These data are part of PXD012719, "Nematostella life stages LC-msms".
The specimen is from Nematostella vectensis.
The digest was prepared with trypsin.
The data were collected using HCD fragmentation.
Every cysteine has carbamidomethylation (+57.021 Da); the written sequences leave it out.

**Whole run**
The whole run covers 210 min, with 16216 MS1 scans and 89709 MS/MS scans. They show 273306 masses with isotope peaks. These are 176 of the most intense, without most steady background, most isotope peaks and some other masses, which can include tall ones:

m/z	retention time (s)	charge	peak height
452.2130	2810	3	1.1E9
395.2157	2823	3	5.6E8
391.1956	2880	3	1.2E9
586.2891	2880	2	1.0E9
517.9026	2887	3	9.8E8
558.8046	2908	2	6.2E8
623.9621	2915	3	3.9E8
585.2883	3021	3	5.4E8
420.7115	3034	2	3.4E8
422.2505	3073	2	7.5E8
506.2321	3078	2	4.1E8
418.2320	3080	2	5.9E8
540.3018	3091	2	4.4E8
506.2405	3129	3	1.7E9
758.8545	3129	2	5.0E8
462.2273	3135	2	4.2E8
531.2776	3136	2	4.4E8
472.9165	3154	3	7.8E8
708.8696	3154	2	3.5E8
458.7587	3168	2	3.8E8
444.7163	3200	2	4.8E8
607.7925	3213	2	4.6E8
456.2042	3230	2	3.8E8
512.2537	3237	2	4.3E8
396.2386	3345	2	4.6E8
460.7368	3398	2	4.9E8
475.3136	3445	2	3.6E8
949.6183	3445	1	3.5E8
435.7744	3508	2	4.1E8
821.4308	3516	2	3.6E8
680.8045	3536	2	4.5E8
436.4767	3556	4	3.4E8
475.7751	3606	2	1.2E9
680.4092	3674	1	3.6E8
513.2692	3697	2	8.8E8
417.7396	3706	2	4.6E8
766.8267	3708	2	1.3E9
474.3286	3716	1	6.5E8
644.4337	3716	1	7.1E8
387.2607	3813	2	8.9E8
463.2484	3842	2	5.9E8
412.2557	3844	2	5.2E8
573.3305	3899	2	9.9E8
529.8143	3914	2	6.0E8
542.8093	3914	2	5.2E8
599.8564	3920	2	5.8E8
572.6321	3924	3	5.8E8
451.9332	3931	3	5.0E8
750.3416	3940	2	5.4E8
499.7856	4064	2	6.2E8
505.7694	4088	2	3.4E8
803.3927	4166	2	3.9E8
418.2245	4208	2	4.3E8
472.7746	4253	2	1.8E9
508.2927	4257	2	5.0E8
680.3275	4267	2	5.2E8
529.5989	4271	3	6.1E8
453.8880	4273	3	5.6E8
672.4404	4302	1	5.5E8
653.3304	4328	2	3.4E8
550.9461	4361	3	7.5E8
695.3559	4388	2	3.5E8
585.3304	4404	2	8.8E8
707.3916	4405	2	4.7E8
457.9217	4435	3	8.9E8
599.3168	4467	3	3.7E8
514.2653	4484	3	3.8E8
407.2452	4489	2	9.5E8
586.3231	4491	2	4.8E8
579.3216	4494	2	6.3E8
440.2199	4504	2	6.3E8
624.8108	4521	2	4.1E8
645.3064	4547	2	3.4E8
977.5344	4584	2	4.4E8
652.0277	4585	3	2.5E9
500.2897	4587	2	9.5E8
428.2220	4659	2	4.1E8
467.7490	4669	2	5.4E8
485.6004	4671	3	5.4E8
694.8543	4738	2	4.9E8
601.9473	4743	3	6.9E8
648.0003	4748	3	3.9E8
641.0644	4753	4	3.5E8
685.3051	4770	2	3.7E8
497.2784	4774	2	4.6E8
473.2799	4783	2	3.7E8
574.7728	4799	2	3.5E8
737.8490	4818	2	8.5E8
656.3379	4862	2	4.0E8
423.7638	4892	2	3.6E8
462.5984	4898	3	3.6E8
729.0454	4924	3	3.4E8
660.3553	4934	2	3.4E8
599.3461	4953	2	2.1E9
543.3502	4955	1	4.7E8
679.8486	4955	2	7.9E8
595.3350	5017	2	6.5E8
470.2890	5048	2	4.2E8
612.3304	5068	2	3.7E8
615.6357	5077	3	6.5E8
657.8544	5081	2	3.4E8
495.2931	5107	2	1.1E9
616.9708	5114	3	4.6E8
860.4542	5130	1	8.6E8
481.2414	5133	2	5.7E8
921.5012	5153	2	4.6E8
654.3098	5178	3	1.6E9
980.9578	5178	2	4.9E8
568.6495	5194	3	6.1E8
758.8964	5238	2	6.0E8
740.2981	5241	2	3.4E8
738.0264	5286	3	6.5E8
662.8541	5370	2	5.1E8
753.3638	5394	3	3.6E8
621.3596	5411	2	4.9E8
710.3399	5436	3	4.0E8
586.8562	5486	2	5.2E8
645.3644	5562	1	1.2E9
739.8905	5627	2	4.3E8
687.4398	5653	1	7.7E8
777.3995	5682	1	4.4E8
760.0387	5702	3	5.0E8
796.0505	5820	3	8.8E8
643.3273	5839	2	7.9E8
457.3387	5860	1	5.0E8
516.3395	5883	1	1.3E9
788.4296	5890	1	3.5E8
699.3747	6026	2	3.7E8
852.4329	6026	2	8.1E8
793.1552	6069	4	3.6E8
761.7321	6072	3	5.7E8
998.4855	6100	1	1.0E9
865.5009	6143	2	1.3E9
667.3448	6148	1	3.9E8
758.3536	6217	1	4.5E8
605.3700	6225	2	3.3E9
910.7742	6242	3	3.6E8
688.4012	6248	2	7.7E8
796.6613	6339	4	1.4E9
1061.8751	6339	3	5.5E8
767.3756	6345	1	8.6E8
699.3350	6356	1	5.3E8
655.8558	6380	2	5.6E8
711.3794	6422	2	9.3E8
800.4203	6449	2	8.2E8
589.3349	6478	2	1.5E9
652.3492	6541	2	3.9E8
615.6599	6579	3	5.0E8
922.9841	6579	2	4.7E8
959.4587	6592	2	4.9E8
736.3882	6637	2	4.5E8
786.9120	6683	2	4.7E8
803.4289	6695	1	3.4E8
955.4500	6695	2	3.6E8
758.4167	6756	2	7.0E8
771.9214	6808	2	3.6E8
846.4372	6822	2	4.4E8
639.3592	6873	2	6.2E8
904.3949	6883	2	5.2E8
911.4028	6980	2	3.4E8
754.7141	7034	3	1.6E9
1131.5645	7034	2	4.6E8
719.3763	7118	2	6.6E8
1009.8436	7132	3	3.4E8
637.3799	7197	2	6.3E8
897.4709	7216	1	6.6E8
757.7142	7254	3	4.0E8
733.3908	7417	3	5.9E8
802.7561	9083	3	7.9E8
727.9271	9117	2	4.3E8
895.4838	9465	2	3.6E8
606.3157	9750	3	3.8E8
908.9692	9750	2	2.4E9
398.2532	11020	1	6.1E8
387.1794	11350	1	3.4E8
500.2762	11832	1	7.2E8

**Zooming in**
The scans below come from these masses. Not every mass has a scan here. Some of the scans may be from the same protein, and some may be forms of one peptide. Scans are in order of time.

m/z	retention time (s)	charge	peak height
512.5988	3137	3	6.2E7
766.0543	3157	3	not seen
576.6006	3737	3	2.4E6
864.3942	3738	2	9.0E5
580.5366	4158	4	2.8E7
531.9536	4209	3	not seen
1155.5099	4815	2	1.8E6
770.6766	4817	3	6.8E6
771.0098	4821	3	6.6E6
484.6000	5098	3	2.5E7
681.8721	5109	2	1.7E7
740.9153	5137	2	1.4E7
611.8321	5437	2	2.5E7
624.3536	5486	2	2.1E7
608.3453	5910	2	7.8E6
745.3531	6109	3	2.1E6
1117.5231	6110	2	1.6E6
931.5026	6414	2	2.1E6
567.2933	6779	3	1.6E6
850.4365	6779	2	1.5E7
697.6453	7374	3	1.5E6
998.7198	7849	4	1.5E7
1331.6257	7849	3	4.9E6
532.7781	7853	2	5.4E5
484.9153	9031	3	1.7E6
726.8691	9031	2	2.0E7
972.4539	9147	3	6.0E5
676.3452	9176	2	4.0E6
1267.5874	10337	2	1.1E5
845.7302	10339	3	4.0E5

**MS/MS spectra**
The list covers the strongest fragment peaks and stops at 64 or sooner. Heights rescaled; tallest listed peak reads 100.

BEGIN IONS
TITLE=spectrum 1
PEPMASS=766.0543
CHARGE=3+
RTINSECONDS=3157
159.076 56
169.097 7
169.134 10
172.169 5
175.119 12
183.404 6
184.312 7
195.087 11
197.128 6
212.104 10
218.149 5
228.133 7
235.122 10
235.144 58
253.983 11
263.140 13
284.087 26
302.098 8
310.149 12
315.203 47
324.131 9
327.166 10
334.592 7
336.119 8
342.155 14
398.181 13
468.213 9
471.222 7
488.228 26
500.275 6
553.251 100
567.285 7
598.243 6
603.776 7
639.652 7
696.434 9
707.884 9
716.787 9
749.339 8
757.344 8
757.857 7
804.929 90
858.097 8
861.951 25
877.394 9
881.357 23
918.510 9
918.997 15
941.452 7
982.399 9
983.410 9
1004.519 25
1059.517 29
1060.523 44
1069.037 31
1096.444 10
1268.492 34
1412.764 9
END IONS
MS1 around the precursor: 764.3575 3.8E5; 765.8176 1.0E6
Annotation: 159.076 b2, 218.149 y2, 284.087 internal EGD-H2O, 302.098 internal EGD, 315.203 y3, 696.434 y7, 804.929 y15²⁺, 861.951 y16²⁺, 877.394 b17²⁺, 1004.519 y19²⁺, 1060.523 y20-NH3²⁺, 1069.037 y20²⁺
Assignment: SAEGDLNPVQESEDKGPVKPAK isolated at M+1
Conf.: 90%
Close rivals: none found

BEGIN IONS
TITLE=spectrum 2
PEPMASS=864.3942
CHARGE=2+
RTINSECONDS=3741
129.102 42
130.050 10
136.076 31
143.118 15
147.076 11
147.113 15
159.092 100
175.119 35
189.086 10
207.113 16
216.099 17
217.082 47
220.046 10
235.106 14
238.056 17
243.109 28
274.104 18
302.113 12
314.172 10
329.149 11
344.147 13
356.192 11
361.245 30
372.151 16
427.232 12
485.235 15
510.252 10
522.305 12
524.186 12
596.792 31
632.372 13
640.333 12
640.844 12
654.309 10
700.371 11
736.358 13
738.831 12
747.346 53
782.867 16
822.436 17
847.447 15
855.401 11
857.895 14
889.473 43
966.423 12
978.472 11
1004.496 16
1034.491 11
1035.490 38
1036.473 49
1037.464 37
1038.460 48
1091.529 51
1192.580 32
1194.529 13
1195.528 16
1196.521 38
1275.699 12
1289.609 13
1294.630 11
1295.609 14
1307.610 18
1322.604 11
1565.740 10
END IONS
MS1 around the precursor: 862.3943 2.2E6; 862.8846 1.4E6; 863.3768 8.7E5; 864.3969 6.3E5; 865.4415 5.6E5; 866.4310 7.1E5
Annotation: 136.076 immonium Y, 159.092 immonium W, 175.119 y1, 207.113 a2, 235.106 b2, 596.792 y11²⁺, 632.372 y5, 654.309 y12²⁺, 738.831 y13-NH3²⁺, 747.346 y13²⁺, 782.867 y14²⁺, 855.401 p-H2O²⁺, 889.473 y8, 1004.496 y9, 1091.529 y10, 1192.580 y11, 1289.609 y12-H2O, 1307.610 y12
Assignment: YAWDTSDGAEKEVTR
Conf.: 99%
Close rivals: none found

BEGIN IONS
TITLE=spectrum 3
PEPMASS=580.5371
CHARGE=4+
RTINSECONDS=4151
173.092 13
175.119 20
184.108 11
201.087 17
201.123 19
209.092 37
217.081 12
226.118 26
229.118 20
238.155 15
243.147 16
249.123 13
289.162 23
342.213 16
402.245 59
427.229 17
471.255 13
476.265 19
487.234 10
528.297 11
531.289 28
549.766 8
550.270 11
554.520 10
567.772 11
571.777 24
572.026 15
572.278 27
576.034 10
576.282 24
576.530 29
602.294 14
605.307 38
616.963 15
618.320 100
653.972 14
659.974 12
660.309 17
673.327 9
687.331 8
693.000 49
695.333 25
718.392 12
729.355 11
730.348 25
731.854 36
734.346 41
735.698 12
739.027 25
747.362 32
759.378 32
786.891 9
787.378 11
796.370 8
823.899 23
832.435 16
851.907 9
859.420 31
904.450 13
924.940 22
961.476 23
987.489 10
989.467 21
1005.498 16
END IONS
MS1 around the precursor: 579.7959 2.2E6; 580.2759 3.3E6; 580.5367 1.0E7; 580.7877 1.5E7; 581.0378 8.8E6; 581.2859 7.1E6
Annotation: 175.119 y1, 572.278 y5, 576.034 p-H2O⁴⁺, 576.282 p-NH3⁴⁺, 576.530 p-NH3⁴⁺+i, 673.327 y6, 687.331 y12²⁺, 759.378 b13²⁺, 823.899 b14²⁺
Assignment: KCLGTRETLSIEEETQPN[Deamidated]GR
Conf.: 20%
Close rivals: KCLGTRETLSIEEETQ[Deamidated]PNGR (confidence 10%); something unlisted (confidence 70%)

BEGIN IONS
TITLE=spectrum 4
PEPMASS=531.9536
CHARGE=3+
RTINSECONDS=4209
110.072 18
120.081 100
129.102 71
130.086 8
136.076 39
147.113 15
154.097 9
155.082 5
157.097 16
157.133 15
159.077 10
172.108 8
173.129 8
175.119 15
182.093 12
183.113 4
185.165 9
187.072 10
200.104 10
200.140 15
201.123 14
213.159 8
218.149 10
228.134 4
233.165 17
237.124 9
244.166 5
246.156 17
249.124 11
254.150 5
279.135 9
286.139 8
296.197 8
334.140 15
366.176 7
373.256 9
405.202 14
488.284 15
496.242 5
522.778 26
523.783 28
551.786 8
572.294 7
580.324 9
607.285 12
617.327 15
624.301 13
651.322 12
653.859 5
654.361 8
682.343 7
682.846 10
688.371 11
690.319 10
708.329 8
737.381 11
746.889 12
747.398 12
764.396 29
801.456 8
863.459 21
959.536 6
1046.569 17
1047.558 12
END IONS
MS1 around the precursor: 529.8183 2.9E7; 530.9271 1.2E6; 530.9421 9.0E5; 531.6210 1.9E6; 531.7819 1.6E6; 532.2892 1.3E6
Annotation: 120.081 immonium F, 129.102 a2, 130.086 y1-NH3, 147.113 y1, 157.097 b2, 286.139 b3, 334.140 internal GEF, 523.783 y11²⁺, 580.324 y12²⁺, 653.859 y13²⁺, 654.361 y13²⁺+i, 688.371 y7, 746.889 y15²⁺, 801.456 y8
Assignment: VGEFISSALGRPSGSK isolated at M+2
Conf.: 99%
Close rivals: none found

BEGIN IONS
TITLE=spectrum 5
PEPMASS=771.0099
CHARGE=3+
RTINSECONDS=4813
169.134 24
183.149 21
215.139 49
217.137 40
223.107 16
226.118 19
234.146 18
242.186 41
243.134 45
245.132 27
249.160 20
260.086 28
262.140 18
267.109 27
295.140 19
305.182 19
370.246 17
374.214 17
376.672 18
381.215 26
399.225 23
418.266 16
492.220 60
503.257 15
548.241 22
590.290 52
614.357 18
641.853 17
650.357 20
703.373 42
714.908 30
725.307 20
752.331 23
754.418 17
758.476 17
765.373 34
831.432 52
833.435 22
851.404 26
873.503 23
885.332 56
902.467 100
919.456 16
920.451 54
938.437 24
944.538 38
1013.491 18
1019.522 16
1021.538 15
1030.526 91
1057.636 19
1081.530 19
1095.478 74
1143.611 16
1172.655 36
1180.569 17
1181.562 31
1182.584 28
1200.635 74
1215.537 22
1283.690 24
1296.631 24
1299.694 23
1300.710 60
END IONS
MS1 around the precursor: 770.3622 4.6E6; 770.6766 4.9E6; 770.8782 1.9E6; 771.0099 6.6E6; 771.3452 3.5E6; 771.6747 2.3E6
Annotation: 262.140 y2, 267.109 b2, 295.140 b5²⁺, 376.672 b6²⁺, 492.220 b4, 548.241 y9²⁺, 725.307 y6, 752.331 b6, 851.404 b7, 885.332 y7, 938.437 b8, 1095.478 y9, 1215.537 b10
Assignment: HEPQPYVSYNPICSNDFDK isolated at M+1
Conf.: 99%
Close rivals: none found

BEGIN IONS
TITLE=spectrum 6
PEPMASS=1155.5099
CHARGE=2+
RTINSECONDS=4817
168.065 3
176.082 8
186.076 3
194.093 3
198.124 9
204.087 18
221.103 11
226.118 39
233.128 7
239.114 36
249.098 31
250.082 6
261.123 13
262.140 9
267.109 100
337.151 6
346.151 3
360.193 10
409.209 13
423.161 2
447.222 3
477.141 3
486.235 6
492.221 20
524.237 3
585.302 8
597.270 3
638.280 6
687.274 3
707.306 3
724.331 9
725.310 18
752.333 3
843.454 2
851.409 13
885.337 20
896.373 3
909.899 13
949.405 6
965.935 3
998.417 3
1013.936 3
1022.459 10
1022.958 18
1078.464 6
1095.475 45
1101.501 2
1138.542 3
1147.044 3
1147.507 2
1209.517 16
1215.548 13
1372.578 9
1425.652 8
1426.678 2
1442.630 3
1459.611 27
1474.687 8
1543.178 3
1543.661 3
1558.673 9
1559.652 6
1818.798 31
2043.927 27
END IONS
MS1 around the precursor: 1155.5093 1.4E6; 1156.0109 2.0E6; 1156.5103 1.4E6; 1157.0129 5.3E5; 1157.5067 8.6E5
Annotation: 198.124 internal PQ-CO, 226.118 internal PQ, 233.128 internal PY-CO, 239.114 a2, 249.098 b2-H2O, 261.123 internal PY, 262.140 y2, 267.109 b2, 346.151 b3-H2O, 360.193 internal PYV, 409.209 y3, 447.222 internal PYVS, 477.141 internal CSND, 486.235 internal PQPY, 492.221 b4, 524.237 y4, 585.302 internal PQPYV, 638.280 y5, 687.274 internal PICSND, 707.306 y6-H2O, 724.331 internal PYVSYN, 725.310 y6, 752.333 b6, 851.409 b7, 885.337 y7, 909.899 y15²⁺, 998.417 y8, 1013.936 y17-NH3²⁺, 1022.459 y17²⁺, 1022.958 y17²⁺+i, 1078.464 y9-NH3, 1095.475 y9, 1101.501 b9, 1209.517 y10, 1215.548 b10, 1372.578 y11, 1459.611 y12, 1558.673 y13, 1818.798 y15, 2043.927 y17
Assignment: HEPQPYVSYNPICSNDFDK
Conf.: 99%
Close rivals: none found

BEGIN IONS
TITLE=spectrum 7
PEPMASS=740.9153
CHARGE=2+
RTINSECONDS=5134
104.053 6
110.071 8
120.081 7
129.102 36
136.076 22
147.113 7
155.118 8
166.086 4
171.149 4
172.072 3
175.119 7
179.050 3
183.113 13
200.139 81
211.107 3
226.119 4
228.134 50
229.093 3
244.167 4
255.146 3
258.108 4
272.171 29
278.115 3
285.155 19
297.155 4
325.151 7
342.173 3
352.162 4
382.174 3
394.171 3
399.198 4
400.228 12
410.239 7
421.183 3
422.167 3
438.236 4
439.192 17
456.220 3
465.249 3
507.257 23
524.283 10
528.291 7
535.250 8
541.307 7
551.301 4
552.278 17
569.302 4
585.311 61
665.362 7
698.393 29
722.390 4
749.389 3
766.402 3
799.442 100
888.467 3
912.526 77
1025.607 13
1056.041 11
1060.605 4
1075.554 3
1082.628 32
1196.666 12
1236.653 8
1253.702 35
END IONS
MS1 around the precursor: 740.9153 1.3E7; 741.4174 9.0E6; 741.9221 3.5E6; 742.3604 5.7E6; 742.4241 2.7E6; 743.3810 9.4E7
Annotation: 172.072 internal GN, 175.119 y1, 200.139 a2, 211.107 b2-NH3, 226.119 internal QP, 228.134 b2, 229.093 internal GNG, 255.146 y2-NH3, 272.171 y2, 285.155 b3, 382.174 b4-NH3, 399.198 b4, 400.228 y3, 439.192 b5-NH3, 456.220 b5, 528.291 y4, 541.307 a6, 552.278 b6-NH3, 569.302 b6, 585.311 y5, 665.362 b7-NH3, 698.393 y6, 766.402 b8-NH3, 799.442 y7, 912.526 y8, 1025.607 y9, 1082.628 y10, 1196.666 y11, 1253.702 y12
Assignment: NLGNGLITLGQQPR
Conf.: 99%
Close rivals: none found

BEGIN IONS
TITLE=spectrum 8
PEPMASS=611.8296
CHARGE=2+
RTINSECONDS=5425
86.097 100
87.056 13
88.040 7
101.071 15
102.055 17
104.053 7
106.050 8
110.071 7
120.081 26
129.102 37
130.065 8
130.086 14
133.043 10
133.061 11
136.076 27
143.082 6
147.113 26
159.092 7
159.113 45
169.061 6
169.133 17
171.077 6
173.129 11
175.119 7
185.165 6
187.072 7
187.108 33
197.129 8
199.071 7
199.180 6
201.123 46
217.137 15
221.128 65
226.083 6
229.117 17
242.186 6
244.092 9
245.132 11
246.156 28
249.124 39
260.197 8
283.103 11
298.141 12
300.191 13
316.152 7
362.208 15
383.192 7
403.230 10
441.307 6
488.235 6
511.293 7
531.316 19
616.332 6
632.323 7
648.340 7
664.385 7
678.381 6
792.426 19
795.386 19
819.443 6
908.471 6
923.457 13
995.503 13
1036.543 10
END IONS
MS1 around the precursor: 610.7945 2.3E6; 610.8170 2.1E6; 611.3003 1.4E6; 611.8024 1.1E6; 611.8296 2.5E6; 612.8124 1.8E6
Annotation: 86.097 immonium L/I, 87.056 immonium N, 104.053 immonium M, 120.081 immonium F, 129.102 y1-H2O, 130.086 y1-NH3, 147.113 y1, 159.113 a2, 187.108 b2, 242.186 y2-H2O, 260.197 y2, 300.191 b3, 531.316 y5, 678.381 y6, 792.426 y7, 923.457 y8, 1036.543 y9
Assignment: SVLMNFPSSIK
Conf.: 99%
Close rivals: none found

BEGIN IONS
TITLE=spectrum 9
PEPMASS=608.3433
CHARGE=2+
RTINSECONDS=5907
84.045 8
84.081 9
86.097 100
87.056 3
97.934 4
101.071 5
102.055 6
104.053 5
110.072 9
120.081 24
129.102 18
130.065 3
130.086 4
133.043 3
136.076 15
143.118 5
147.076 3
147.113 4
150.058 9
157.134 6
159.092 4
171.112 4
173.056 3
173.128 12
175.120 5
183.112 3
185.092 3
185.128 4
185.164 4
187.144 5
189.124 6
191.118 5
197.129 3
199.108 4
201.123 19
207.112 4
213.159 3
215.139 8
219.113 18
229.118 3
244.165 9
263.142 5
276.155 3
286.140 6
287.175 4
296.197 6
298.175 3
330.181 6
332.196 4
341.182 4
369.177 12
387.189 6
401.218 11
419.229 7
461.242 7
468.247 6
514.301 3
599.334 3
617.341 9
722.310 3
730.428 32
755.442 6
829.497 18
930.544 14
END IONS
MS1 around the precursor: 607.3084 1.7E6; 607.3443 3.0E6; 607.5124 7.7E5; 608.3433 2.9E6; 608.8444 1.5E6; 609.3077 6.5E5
Annotation: 86.097 immonium L/I, 104.053 immonium M, 150.058 y1, 171.112 internal PT-CO, 173.056 b2, 173.128 internal TV-CO, 183.112 internal TV-H2O, 185.164 internal VL-CO, 187.144 internal LT-CO, 197.129 internal LT-H2O, 199.108 internal PT, 201.123 internal TV, 213.159 internal VL, 215.139 internal LT, 229.118 internal DL, 263.142 y2, 286.140 b3, 369.177 b4-H2O, 387.189 b4, 461.242 y4, 468.247 b5-H2O, 599.334 b6, 617.341 y5, 730.428 y6, 755.442 b7, 829.497 y7, 930.544 y8
Assignment: GDLTVLRPTLM
Conf.: 99%
Close rivals: none found

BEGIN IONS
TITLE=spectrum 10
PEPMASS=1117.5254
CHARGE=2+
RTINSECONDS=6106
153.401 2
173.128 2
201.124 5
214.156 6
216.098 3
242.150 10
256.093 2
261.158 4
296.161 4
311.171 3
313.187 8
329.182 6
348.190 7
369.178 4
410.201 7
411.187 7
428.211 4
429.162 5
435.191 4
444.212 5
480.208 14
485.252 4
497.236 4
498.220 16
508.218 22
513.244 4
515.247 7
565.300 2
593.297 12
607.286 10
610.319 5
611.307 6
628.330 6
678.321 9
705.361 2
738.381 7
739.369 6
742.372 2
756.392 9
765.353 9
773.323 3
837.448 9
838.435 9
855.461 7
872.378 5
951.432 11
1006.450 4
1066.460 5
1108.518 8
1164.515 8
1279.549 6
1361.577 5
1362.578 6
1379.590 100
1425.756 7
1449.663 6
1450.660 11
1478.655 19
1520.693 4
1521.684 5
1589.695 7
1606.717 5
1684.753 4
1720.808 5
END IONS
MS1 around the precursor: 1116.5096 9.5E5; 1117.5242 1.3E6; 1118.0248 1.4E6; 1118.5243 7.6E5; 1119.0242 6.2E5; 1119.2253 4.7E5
Annotation: 173.128 internal SL-CO, 201.124 internal SL, 214.156 a2, 242.150 b2, 261.158 y2, 296.161 b3-NH3, 311.171 internal SLQ-H2O, 313.187 b3, 329.182 internal SLQ, 348.190 y3, 410.201 b4-H2O, 411.187 b4-NH3, 428.211 b4, 429.162 internal PTDD, 444.212 internal DSLQ, 497.236 b5-H2O, 498.220 b5-NH3, 508.218 y4, 515.247 b5, 607.286 y5, 610.319 b6-H2O, 611.307 b6-NH3, 628.330 b6, 678.321 y6, 738.381 b7-H2O, 739.369 b7-NH3, 756.392 b7, 765.353 y7, 837.448 b8-H2O, 838.435 b8-NH3, 855.461 b8, 951.432 y8, 1066.460 y9, 1108.518 p-H2O²⁺, 1361.577 y12-H2O, 1362.578 y12-NH3, 1379.590 y12, 1478.655 y13, 1589.695 y14-NH3, 1606.717 y14
Assignment: QLADSLQVPTDDWSAVCSNK
Conf.: 99%
Close rivals: none found

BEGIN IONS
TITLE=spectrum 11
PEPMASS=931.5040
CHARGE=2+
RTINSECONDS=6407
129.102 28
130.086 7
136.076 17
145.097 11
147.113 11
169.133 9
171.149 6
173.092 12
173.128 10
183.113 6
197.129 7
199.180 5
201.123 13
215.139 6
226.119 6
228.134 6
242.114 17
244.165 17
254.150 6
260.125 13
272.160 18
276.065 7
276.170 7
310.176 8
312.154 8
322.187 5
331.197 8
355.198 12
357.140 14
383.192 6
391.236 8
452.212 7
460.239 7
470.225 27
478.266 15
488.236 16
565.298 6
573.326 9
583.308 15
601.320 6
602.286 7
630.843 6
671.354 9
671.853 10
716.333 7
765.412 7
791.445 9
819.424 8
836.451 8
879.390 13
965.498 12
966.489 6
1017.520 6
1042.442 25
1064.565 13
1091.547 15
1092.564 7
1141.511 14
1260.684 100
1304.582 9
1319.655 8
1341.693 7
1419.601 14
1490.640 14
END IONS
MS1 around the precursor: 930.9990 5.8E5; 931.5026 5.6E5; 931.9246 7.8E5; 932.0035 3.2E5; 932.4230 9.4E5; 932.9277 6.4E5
Annotation: 129.102 y1-H2O, 130.086 y1-NH3, 147.113 y1, 173.128 a2, 183.113 b2-H2O, 201.123 b2, 242.114 internal ATS-H2O, 244.165 y2, 254.150 internal TGL-H2O, 260.125 internal ATS, 272.160 internal TGL, 312.154 b3-H2O, 331.197 y3, 460.239 a5, 470.225 b5-H2O, 488.236 b5, 573.326 a6, 583.308 b6-H2O, 601.320 b6, 630.843 y12²⁺, 765.412 y7, 819.424 y8-NH3, 836.451 y8, 965.498 y9, 1064.565 y10, 1260.684 y12
Assignment: LSETGLPVVEATSFVSPK isolated at M+1
Conf.: 98%
Close rivals: none found

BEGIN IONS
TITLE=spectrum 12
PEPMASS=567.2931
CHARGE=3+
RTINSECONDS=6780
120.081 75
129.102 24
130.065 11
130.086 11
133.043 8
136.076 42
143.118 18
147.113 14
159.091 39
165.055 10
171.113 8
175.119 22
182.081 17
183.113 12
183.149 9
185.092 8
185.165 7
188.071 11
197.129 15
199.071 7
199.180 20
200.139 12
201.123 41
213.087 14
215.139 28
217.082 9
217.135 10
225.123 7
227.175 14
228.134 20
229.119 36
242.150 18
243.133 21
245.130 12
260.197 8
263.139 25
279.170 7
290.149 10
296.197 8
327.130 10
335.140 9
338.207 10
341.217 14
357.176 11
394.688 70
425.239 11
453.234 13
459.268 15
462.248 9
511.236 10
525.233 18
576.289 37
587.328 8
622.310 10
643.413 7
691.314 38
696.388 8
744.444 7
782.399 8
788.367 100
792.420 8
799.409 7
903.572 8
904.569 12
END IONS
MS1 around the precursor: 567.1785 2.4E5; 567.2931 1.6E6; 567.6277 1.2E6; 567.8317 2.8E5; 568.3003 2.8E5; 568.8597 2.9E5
Annotation: 159.091 immonium W, 175.119 y1, 199.180 a2, 227.175 b2, 327.130 internal PDN, 341.217 b3, 357.176 internal NLE, 394.688 y6²⁺, 462.248 y3, 576.289 y4, 691.314 y5, 782.399 b7-NH3, 788.367 y6, 799.409 b7
Assignment: LLNLESELPDNWTR
Conf.: 99%
Close rivals: none found

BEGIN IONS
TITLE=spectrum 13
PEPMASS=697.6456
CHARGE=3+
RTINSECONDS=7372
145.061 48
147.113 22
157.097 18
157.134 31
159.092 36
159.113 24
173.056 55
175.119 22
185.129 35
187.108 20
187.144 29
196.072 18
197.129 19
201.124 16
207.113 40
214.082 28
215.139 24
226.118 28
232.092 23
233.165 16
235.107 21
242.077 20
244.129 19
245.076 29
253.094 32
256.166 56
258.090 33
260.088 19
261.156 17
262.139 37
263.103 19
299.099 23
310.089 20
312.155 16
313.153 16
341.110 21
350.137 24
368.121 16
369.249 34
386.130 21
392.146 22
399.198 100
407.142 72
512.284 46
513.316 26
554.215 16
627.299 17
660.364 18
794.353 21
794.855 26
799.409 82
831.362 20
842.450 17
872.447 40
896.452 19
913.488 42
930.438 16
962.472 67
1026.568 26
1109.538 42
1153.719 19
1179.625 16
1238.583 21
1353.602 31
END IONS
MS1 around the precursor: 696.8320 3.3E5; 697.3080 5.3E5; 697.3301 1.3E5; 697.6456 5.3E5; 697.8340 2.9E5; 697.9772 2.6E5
Annotation: 145.061 a2, 147.113 y1, 159.092 immonium W, 173.056 b2, 232.092 a3, 242.077 b3-H2O, 244.129 y2-H2O, 260.088 b3, 262.139 y2, 299.099 b4-H2O, 350.137 internal SFD, 386.130 b5-H2O, 392.146 internal FDE, 399.198 y3, 512.284 y4, 794.353 y12²⁺, 794.855 y12²⁺+i, 799.409 y6, 962.472 y7, 1109.538 y8, 1238.583 y9, 1353.602 y10
Assignment: DGSGSVSFDEFYTWIHDK isolated at M+1
Conf.: 99%
Close rivals: none found

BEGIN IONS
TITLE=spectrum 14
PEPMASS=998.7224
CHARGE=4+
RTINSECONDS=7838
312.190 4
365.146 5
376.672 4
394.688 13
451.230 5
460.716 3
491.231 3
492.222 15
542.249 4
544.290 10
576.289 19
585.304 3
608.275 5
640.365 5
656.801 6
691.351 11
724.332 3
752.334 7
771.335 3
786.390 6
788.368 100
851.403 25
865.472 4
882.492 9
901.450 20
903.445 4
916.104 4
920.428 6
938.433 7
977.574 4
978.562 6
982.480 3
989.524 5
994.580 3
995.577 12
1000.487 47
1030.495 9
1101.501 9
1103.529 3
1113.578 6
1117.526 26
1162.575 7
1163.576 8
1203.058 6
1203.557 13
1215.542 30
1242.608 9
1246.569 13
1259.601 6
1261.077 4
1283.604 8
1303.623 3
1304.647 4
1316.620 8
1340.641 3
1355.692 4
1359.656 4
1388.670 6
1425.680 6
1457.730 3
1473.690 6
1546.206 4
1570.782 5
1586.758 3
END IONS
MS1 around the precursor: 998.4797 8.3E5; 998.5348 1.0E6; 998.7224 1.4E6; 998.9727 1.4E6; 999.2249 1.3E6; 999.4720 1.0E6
Annotation: 365.146 internal SYN, 376.672 b6²⁺, 394.688 y6²⁺, 451.230 y7²⁺, 460.716 b8-H2O²⁺, 492.222 b4, 542.249 b9-H2O²⁺, 576.289 y4, 585.304 internal PQPYV, 608.275 b10²⁺, 656.801 b11²⁺, 724.332 internal PYVSYN, 752.334 b6, 771.335 y6-NH3, 788.368 y6, 851.403 b7, 901.450 y7, 920.428 b8-H2O, 938.433 b8, 1030.495 y8, 1101.501 b9, 1117.526 y9, 1203.058 b20²⁺, 1203.557 b20²⁺+i, 1215.542 b10, 1246.569 y10, 1259.601 b21²⁺, 1283.604 y21²⁺, 1316.620 b22²⁺, 1359.656 y11, 1388.670 y23²⁺, 1425.680 b12, 1473.690 y12
Assignment: HEPQPYVSYNPICSNDFDKLLNLESELPDNWTR isolated at M+1
Conf.: 99%
Close rivals: none found

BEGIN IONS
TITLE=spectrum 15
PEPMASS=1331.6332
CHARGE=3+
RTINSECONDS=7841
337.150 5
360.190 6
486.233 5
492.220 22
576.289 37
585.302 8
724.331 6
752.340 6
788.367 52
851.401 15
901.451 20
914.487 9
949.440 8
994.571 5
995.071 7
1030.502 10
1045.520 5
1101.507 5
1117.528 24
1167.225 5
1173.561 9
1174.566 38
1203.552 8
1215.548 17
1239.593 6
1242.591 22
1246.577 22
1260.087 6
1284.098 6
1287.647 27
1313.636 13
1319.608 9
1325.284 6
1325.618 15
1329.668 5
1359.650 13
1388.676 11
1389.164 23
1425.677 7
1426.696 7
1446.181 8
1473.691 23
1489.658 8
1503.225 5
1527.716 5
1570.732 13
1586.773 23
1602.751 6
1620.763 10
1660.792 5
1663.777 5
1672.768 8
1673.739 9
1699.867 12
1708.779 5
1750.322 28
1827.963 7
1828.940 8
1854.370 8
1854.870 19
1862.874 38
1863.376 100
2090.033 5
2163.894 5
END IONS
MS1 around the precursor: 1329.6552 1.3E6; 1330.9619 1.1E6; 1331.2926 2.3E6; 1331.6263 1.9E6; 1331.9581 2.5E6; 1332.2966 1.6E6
Annotation: 337.150 y5-H2O²⁺, 360.190 internal PYV, 486.233 internal PQPY, 492.220 b4, 576.289 y4, 585.302 internal PQPYV, 724.331 internal PYVSYN, 752.340 b6, 788.367 y6, 851.401 b7, 901.451 y7, 914.487 y15²⁺, 1030.502 y8, 1045.520 y17²⁺, 1101.507 b9, 1117.528 y9, 1203.552 b20²⁺, 1215.548 b10, 1242.591 y31³⁺, 1246.577 y10, 1260.087 b21²⁺, 1284.098 y21²⁺, 1325.284 p-H2O³⁺, 1325.618 p-NH3³⁺, 1359.650 y11, 1389.164 y23²⁺, 1425.677 b12, 1446.181 y24²⁺, 1473.691 y12, 1527.716 y25²⁺, 1586.773 y13, 1602.751 b27²⁺, 1620.763 y27²⁺, 1672.768 b14, 1699.867 y14, 1708.779 b29²⁺, 1827.963 y15, 1854.370 y31-H2O²⁺, 1854.870 y31-NH3²⁺, 1863.376 y31²⁺, 2090.033 y17
Assignment: HEPQPYVSYNPICSN[Deamidated]DFDKLLNLESELPDNWTR isolated at M+1
Conf.: 85%
Close rivals: something unlisted (confidence 15%)

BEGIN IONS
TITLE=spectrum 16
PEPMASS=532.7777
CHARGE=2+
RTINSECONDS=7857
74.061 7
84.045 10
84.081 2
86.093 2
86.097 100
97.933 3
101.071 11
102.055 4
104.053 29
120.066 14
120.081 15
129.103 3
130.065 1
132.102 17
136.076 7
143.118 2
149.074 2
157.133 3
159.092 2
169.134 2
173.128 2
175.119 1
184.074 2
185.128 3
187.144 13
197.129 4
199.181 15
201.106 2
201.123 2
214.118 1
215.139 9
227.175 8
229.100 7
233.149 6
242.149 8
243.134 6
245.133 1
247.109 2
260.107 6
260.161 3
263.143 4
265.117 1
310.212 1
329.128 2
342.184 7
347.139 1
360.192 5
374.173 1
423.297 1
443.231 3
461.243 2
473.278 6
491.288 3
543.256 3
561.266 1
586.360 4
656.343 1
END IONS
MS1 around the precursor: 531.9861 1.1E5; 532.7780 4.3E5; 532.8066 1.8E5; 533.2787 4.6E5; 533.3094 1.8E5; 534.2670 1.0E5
Annotation: 74.061 a1, 84.045 immonium Q-NH3, 86.097 immonium L/I, 101.071 immonium Q, 104.053 immonium M, 132.102 y1, 187.144 a2, 197.129 b2-H2O, 215.139 b2, 242.149 y2-H2O, 243.134 y2-NH3, 245.133 internal LM, 260.107 internal MQ, 260.161 y2, 329.128 internal MNT-H2O, 347.139 internal MNT, 374.173 y3-NH3, 543.256 b5-H2O, 561.266 b5, 656.343 b6-H2O
Assignment: TLMNTIMQL
Conf.: 70%
Close rivals: something unlisted (confidence 30%)

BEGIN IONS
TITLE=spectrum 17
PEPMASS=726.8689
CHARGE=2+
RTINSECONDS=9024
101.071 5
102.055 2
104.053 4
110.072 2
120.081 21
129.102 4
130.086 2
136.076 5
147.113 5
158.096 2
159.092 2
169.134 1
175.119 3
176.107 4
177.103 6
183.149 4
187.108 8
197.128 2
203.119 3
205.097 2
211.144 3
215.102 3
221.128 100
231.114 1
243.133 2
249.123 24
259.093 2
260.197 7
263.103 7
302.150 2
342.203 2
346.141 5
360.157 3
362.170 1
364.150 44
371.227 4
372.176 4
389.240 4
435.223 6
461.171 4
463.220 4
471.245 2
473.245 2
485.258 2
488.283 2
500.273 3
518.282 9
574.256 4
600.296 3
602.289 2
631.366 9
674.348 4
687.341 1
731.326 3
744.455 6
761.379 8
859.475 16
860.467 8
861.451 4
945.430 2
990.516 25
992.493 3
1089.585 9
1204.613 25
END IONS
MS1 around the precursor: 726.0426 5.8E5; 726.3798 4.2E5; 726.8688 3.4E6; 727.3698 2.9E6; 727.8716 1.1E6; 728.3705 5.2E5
Annotation: 102.055 immonium E, 104.053 immonium M, 120.081 immonium F, 129.102 y1-H2O, 130.086 y1-NH3, 147.113 y1, 187.108 internal DV-CO, 215.102 internal DV, 221.128 a2, 231.114 b2-H2O, 243.133 internal IE, 249.123 b2, 259.093 internal EE, 260.197 y2, 263.103 internal FD, 342.203 internal DII, 346.141 b3-H2O, 360.157 internal MDI, 362.170 internal FDV, 364.150 b3, 371.227 y3-H2O, 372.176 internal IEE, 389.240 y3, 435.223 a4, 461.171 internal DVMD, 463.220 b4, 471.245 internal DIIE, 473.245 internal MDII, 485.258 internal IIEE, 500.273 y4-H2O, 518.282 y4, 631.366 y5, 744.455 y6, 859.475 y7, 990.516 y8, 1089.585 y9, 1204.613 y10
Assignment: TFDVMDIIEELK
Conf.: 99%
Close rivals: none found

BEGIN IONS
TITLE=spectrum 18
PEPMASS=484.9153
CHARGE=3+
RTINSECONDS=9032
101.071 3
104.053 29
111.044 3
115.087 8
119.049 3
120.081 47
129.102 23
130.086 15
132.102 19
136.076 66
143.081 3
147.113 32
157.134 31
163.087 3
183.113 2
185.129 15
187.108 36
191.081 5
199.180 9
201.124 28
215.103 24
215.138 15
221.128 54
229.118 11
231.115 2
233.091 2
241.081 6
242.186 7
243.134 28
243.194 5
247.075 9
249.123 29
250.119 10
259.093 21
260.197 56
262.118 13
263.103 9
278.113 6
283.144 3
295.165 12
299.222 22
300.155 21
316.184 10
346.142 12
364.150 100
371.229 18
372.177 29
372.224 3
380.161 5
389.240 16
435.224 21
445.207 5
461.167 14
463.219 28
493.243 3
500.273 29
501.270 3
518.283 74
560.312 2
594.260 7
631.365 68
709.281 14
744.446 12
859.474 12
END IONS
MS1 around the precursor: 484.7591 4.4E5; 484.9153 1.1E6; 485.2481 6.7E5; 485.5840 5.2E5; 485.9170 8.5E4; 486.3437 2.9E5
Same neutral mass as scan 17, in a different charge state and at about the same time. The peaks in common include scan 17's b4, y1, y2, y3, y4, y5, y6 and y7.
Annotation: 104.053 immonium M, 120.081 immonium F, 129.102 y1-H2O, 130.086 y1-NH3, 147.113 y1, 187.108 internal DV-CO, 201.124 internal DI-CO, 215.103 internal DV, 215.138 internal IE-CO, 221.128 a2, 229.118 internal DI, 231.115 b2-H2O, 241.081 internal EE-H2O, 242.186 y2-H2O, 243.134 internal IE, 247.075 internal MD, 249.123 b2, 259.093 internal EE, 260.197 y2, 263.103 internal FD, 316.184 y5²⁺, 346.142 b3-H2O, 364.150 b3, 371.229 y3-H2O, 372.177 internal IEE, 389.240 y3, 435.224 a4, 445.207 b4-H2O, 461.167 internal DVMD, 463.219 b4, 500.273 y4-H2O, 518.283 y4, 594.260 b5, 631.365 y5, 709.281 b6, 744.446 y6, 859.474 y7
Assignment: TFDVMDIIEELK
Conf.: 99%
Close rivals: none found

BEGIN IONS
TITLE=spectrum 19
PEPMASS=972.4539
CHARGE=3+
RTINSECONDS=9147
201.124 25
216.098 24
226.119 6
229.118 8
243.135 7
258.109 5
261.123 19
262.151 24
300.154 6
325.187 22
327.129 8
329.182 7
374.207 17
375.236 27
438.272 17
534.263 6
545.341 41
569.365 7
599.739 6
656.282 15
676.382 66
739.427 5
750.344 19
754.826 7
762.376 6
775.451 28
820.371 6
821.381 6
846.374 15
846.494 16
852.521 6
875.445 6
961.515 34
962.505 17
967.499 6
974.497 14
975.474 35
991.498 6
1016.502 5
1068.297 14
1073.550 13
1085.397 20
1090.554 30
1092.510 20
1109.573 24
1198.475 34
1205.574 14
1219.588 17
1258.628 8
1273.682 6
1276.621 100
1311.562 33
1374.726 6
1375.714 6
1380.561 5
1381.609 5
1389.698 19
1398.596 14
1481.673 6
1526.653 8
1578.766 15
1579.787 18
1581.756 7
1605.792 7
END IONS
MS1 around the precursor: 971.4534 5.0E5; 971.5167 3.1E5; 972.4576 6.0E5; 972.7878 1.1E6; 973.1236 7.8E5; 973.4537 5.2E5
Annotation: 201.124 internal LS, 216.098 internal SQ, 229.118 internal DL, 262.151 y2, 300.154 internal LGE, 329.182 internal LSQ, 375.236 y3, 545.341 y5, 599.739 b11²⁺, 656.282 b12²⁺, 676.382 y6, 754.826 b14-H2O²⁺, 775.451 y7, 820.371 b15²⁺, 846.494 y8, 961.515 y9, 1085.397 b10, 1090.554 y10, 1198.475 b11, 1219.588 y11, 1276.621 y12, 1311.562 b12, 1389.698 y13, 1398.596 b13, 1526.653 b14
Assignment: DDNAGSHLCDLLSQLGEEDAVMGLLSR
Conf.: 99%
Close rivals: none found

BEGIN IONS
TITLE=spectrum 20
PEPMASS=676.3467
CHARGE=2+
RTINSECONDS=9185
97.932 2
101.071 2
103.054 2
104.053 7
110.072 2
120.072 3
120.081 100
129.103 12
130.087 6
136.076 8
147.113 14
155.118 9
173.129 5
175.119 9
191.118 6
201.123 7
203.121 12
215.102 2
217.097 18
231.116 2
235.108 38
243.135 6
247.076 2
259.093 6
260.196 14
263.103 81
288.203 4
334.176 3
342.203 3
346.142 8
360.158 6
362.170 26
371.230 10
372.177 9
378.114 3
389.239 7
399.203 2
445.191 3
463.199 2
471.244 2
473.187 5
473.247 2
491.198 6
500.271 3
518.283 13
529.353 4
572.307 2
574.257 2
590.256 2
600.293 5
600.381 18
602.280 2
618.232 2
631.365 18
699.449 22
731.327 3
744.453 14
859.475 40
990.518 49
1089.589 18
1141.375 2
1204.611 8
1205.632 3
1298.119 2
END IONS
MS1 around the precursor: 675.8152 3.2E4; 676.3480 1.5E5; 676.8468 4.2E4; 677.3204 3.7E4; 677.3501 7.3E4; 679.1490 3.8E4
Against scan 17, the neutral mass is about 101.04 Da lighter. The peaks in common include that scan's y3, y4, y5, y6, y7, y8, y9 and y10. Shifted by that mass: that scan's b3 to 263.103 (b2 here), b4 to 362.170 (b3 here).
Annotation: 104.053 immonium M, 120.081 immonium F, 129.103 y1-H2O, 130.087 y1-NH3, 147.113 y1, 203.121 internal VM-CO, 215.102 internal DV, 231.116 internal VM, 235.108 a2, 243.135 internal IE, 247.076 internal MD, 259.093 internal EE, 260.196 y2, 263.103 b2, 334.176 a3, 342.203 internal DII, 346.142 internal DVM, 360.158 internal MDI, 362.170 b3, 371.230 y3-H2O, 372.177 internal IEE, 389.239 y3, 471.244 internal DIIE, 500.271 y4-H2O, 518.283 y4, 631.365 y5, 744.453 y6, 859.475 y7, 990.518 y8, 1089.589 y9, 1204.611 y10
Assignment: FDVMDIIEELK
Conf.: 99%
Close rivals: none found

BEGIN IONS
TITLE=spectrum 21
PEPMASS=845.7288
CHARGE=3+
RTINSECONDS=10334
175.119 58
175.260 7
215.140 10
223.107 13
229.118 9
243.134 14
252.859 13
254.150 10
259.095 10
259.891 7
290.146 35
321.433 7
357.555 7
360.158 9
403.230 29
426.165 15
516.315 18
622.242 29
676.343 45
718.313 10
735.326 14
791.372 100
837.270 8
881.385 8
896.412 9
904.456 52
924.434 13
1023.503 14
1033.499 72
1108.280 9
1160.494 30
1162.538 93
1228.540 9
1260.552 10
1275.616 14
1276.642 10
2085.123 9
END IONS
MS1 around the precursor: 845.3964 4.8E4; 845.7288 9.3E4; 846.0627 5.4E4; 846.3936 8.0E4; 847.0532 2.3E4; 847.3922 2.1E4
Annotation: 175.119 y1, 215.140 internal EI-CO, 229.118 internal ID, 243.134 internal EI, 259.095 internal EE, 290.146 y2, 403.230 y3, 426.165 internal YFD, 516.315 y4, 622.242 b5, 676.343 y5, 718.313 b6-NH3, 735.326 b6, 791.372 y6, 904.456 y7, 1033.499 y8, 1160.494 b9, 1162.538 y9, 1275.616 y10
Assignment: YTNNEIYFDVIEEIDCIIDR isolated at M+1
Conf.: 99%
Close rivals: none found

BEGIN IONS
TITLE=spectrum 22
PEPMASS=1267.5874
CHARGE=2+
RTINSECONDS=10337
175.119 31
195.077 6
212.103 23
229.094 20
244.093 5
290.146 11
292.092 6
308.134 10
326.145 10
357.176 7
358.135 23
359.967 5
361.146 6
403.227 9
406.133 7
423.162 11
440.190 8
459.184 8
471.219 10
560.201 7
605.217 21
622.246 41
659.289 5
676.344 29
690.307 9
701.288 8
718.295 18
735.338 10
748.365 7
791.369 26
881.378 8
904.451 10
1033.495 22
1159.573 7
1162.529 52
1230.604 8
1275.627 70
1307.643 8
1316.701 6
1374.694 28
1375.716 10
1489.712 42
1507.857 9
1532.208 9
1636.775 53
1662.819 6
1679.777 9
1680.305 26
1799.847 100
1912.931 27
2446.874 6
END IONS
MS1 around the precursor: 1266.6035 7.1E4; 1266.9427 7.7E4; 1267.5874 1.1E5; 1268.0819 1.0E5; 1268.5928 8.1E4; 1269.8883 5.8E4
Annotation: 175.119 y1, 229.094 internal NN, 244.093 internal NE, 290.146 y2, 357.176 internal NEI, 358.135 internal NNE, 361.146 b3-H2O, 403.227 y3, 459.184 internal TNNE, 471.219 internal NNEI, 605.217 b5-NH3, 622.246 b5, 676.344 y5, 718.295 b6-NH3, 735.338 b6, 791.369 y6, 881.378 b7-NH3, 904.451 y7, 1033.495 y8, 1162.529 y9, 1275.627 y10, 1374.694 y11, 1489.712 y12, 1636.775 y13, 1799.847 y14, 1912.931 y15
Assignment: YTNNEIYFDVIEEIDCIIDR
Conf.: 99%
Close rivals: none found

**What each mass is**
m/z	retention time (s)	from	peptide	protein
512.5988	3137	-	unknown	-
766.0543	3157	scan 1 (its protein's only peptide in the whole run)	SAEGDLNPVQESEDKGPVKPAK isolated at M+1	BRO1 domain-containing protein (A7RZU6) (rests on one peptide)
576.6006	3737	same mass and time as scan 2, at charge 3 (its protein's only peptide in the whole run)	YAWDTSDGAEKEVTR	Uncharacterized protein (A7S2H2) (rests on one peptide)
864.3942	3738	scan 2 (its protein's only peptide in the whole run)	YAWDTSDGAEKEVTR	Uncharacterized protein (A7S2H2) (rests on one peptide)
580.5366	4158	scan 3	KCLGTRETLSIEEETQPN[Deamidated]GR (only a guess)	long-chain-fatty-acid--CoA ligase (A7T2D4), if the peptide is right
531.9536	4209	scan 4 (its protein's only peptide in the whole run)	VGEFISSALGRPSGSK isolated at M+2	hydroxymethylglutaryl-CoA lyase (A7RQ44) (rests on one peptide)
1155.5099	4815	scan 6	HEPQPYVSYNPICSNDFDK	START domain-containing protein (A7RUB3)
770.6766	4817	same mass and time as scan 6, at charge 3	HEPQPYVSYNPICSNDFDK	START domain-containing protein (A7RUB3)
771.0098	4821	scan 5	HEPQPYVSYNPICSNDFDK isolated at M+1	START domain-containing protein (A7RUB3)
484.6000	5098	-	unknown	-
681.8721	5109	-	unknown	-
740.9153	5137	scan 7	NLGNGLITLGQQPR	long-chain-fatty-acid--CoA ligase (A7T2D4)
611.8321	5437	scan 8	SVLMNFPSSIK	long-chain-fatty-acid--CoA ligase (A7T2D4)
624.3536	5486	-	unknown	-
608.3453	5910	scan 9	GDLTVLRPTLM	long-chain-fatty-acid--CoA ligase (A7T2D4)
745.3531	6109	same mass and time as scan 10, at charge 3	QLADSLQVPTDDWSAVCSNK	long-chain-fatty-acid--CoA ligase (A7T2D4)
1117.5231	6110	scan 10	QLADSLQVPTDDWSAVCSNK	long-chain-fatty-acid--CoA ligase (A7T2D4)
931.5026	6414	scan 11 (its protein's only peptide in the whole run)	LSETGLPVVEATSFVSPK isolated at M+1	hydroxymethylglutaryl-CoA lyase (A7RQ44) (rests on one peptide)
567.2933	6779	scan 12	LLNLESELPDNWTR	START domain-containing protein (A7RUB3)
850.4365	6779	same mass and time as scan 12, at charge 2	LLNLESELPDNWTR	START domain-containing protein (A7RUB3)
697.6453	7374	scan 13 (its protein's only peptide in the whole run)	DGSGSVSFDEFYTWIHDK isolated at M+1	EF-hand domain-containing protein (A7RJ74) (rests on one peptide)
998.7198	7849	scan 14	HEPQPYVSYNPICSNDFDKLLNLESELPDNWTR isolated at M+1	START domain-containing protein (A7RUB3)
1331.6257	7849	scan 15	HEPQPYVSYNPICSN[Deamidated]DFDKLLNLESELPDNWTR isolated at M+1	START domain-containing protein (A7RUB3)
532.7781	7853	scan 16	TLMNTIMQL (uncertain)	Uncharacterized protein (A7RK66), if the peptide is right
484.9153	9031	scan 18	TFDVMDIIEELK	START domain-containing protein (A7RUB3)
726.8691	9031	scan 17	TFDVMDIIEELK	START domain-containing protein (A7RUB3)
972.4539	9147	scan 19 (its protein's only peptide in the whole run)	DDNAGSHLCDLLSQLGEEDAVMGLLSR	Tetratricopeptide repeat protein 37 (A7SF84) (rests on one peptide)
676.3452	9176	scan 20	FDVMDIIEELK	START domain-containing protein (A7RUB3)
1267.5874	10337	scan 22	YTNNEIYFDVIEEIDCIIDR	MHD domain-containing protein (A7SKH6)
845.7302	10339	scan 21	YTNNEIYFDVIEEIDCIIDR isolated at M+1	MHD domain-containing protein (A7SKH6)

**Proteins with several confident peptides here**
- Scans 4 and 11: 2 peptides of hydroxymethylglutaryl-CoA lyase (NEMVEDRAFT_v1g89324, A7RQ44). These scans cover residues 32-49 and 273-288 of its 301 residues.
- Scans 5, 6, 12, 14, 15, 17, 18 and 20: 5 peptides of START domain-containing protein (NEMVEDRAFT_v1g240754, A7RUB3). These scans cover residues 23-55 and 107-118 of its 273 residues.
- Scans 7, 8, 9 and 10: 4 peptides of long-chain-fatty-acid--CoA ligase (NEMVEDRAFT_v1g195566, A7T2D4). These scans cover residues 135-148, 231-241, 359-369 and 623-642 of its 708 residues. Scan 3 may belong here too.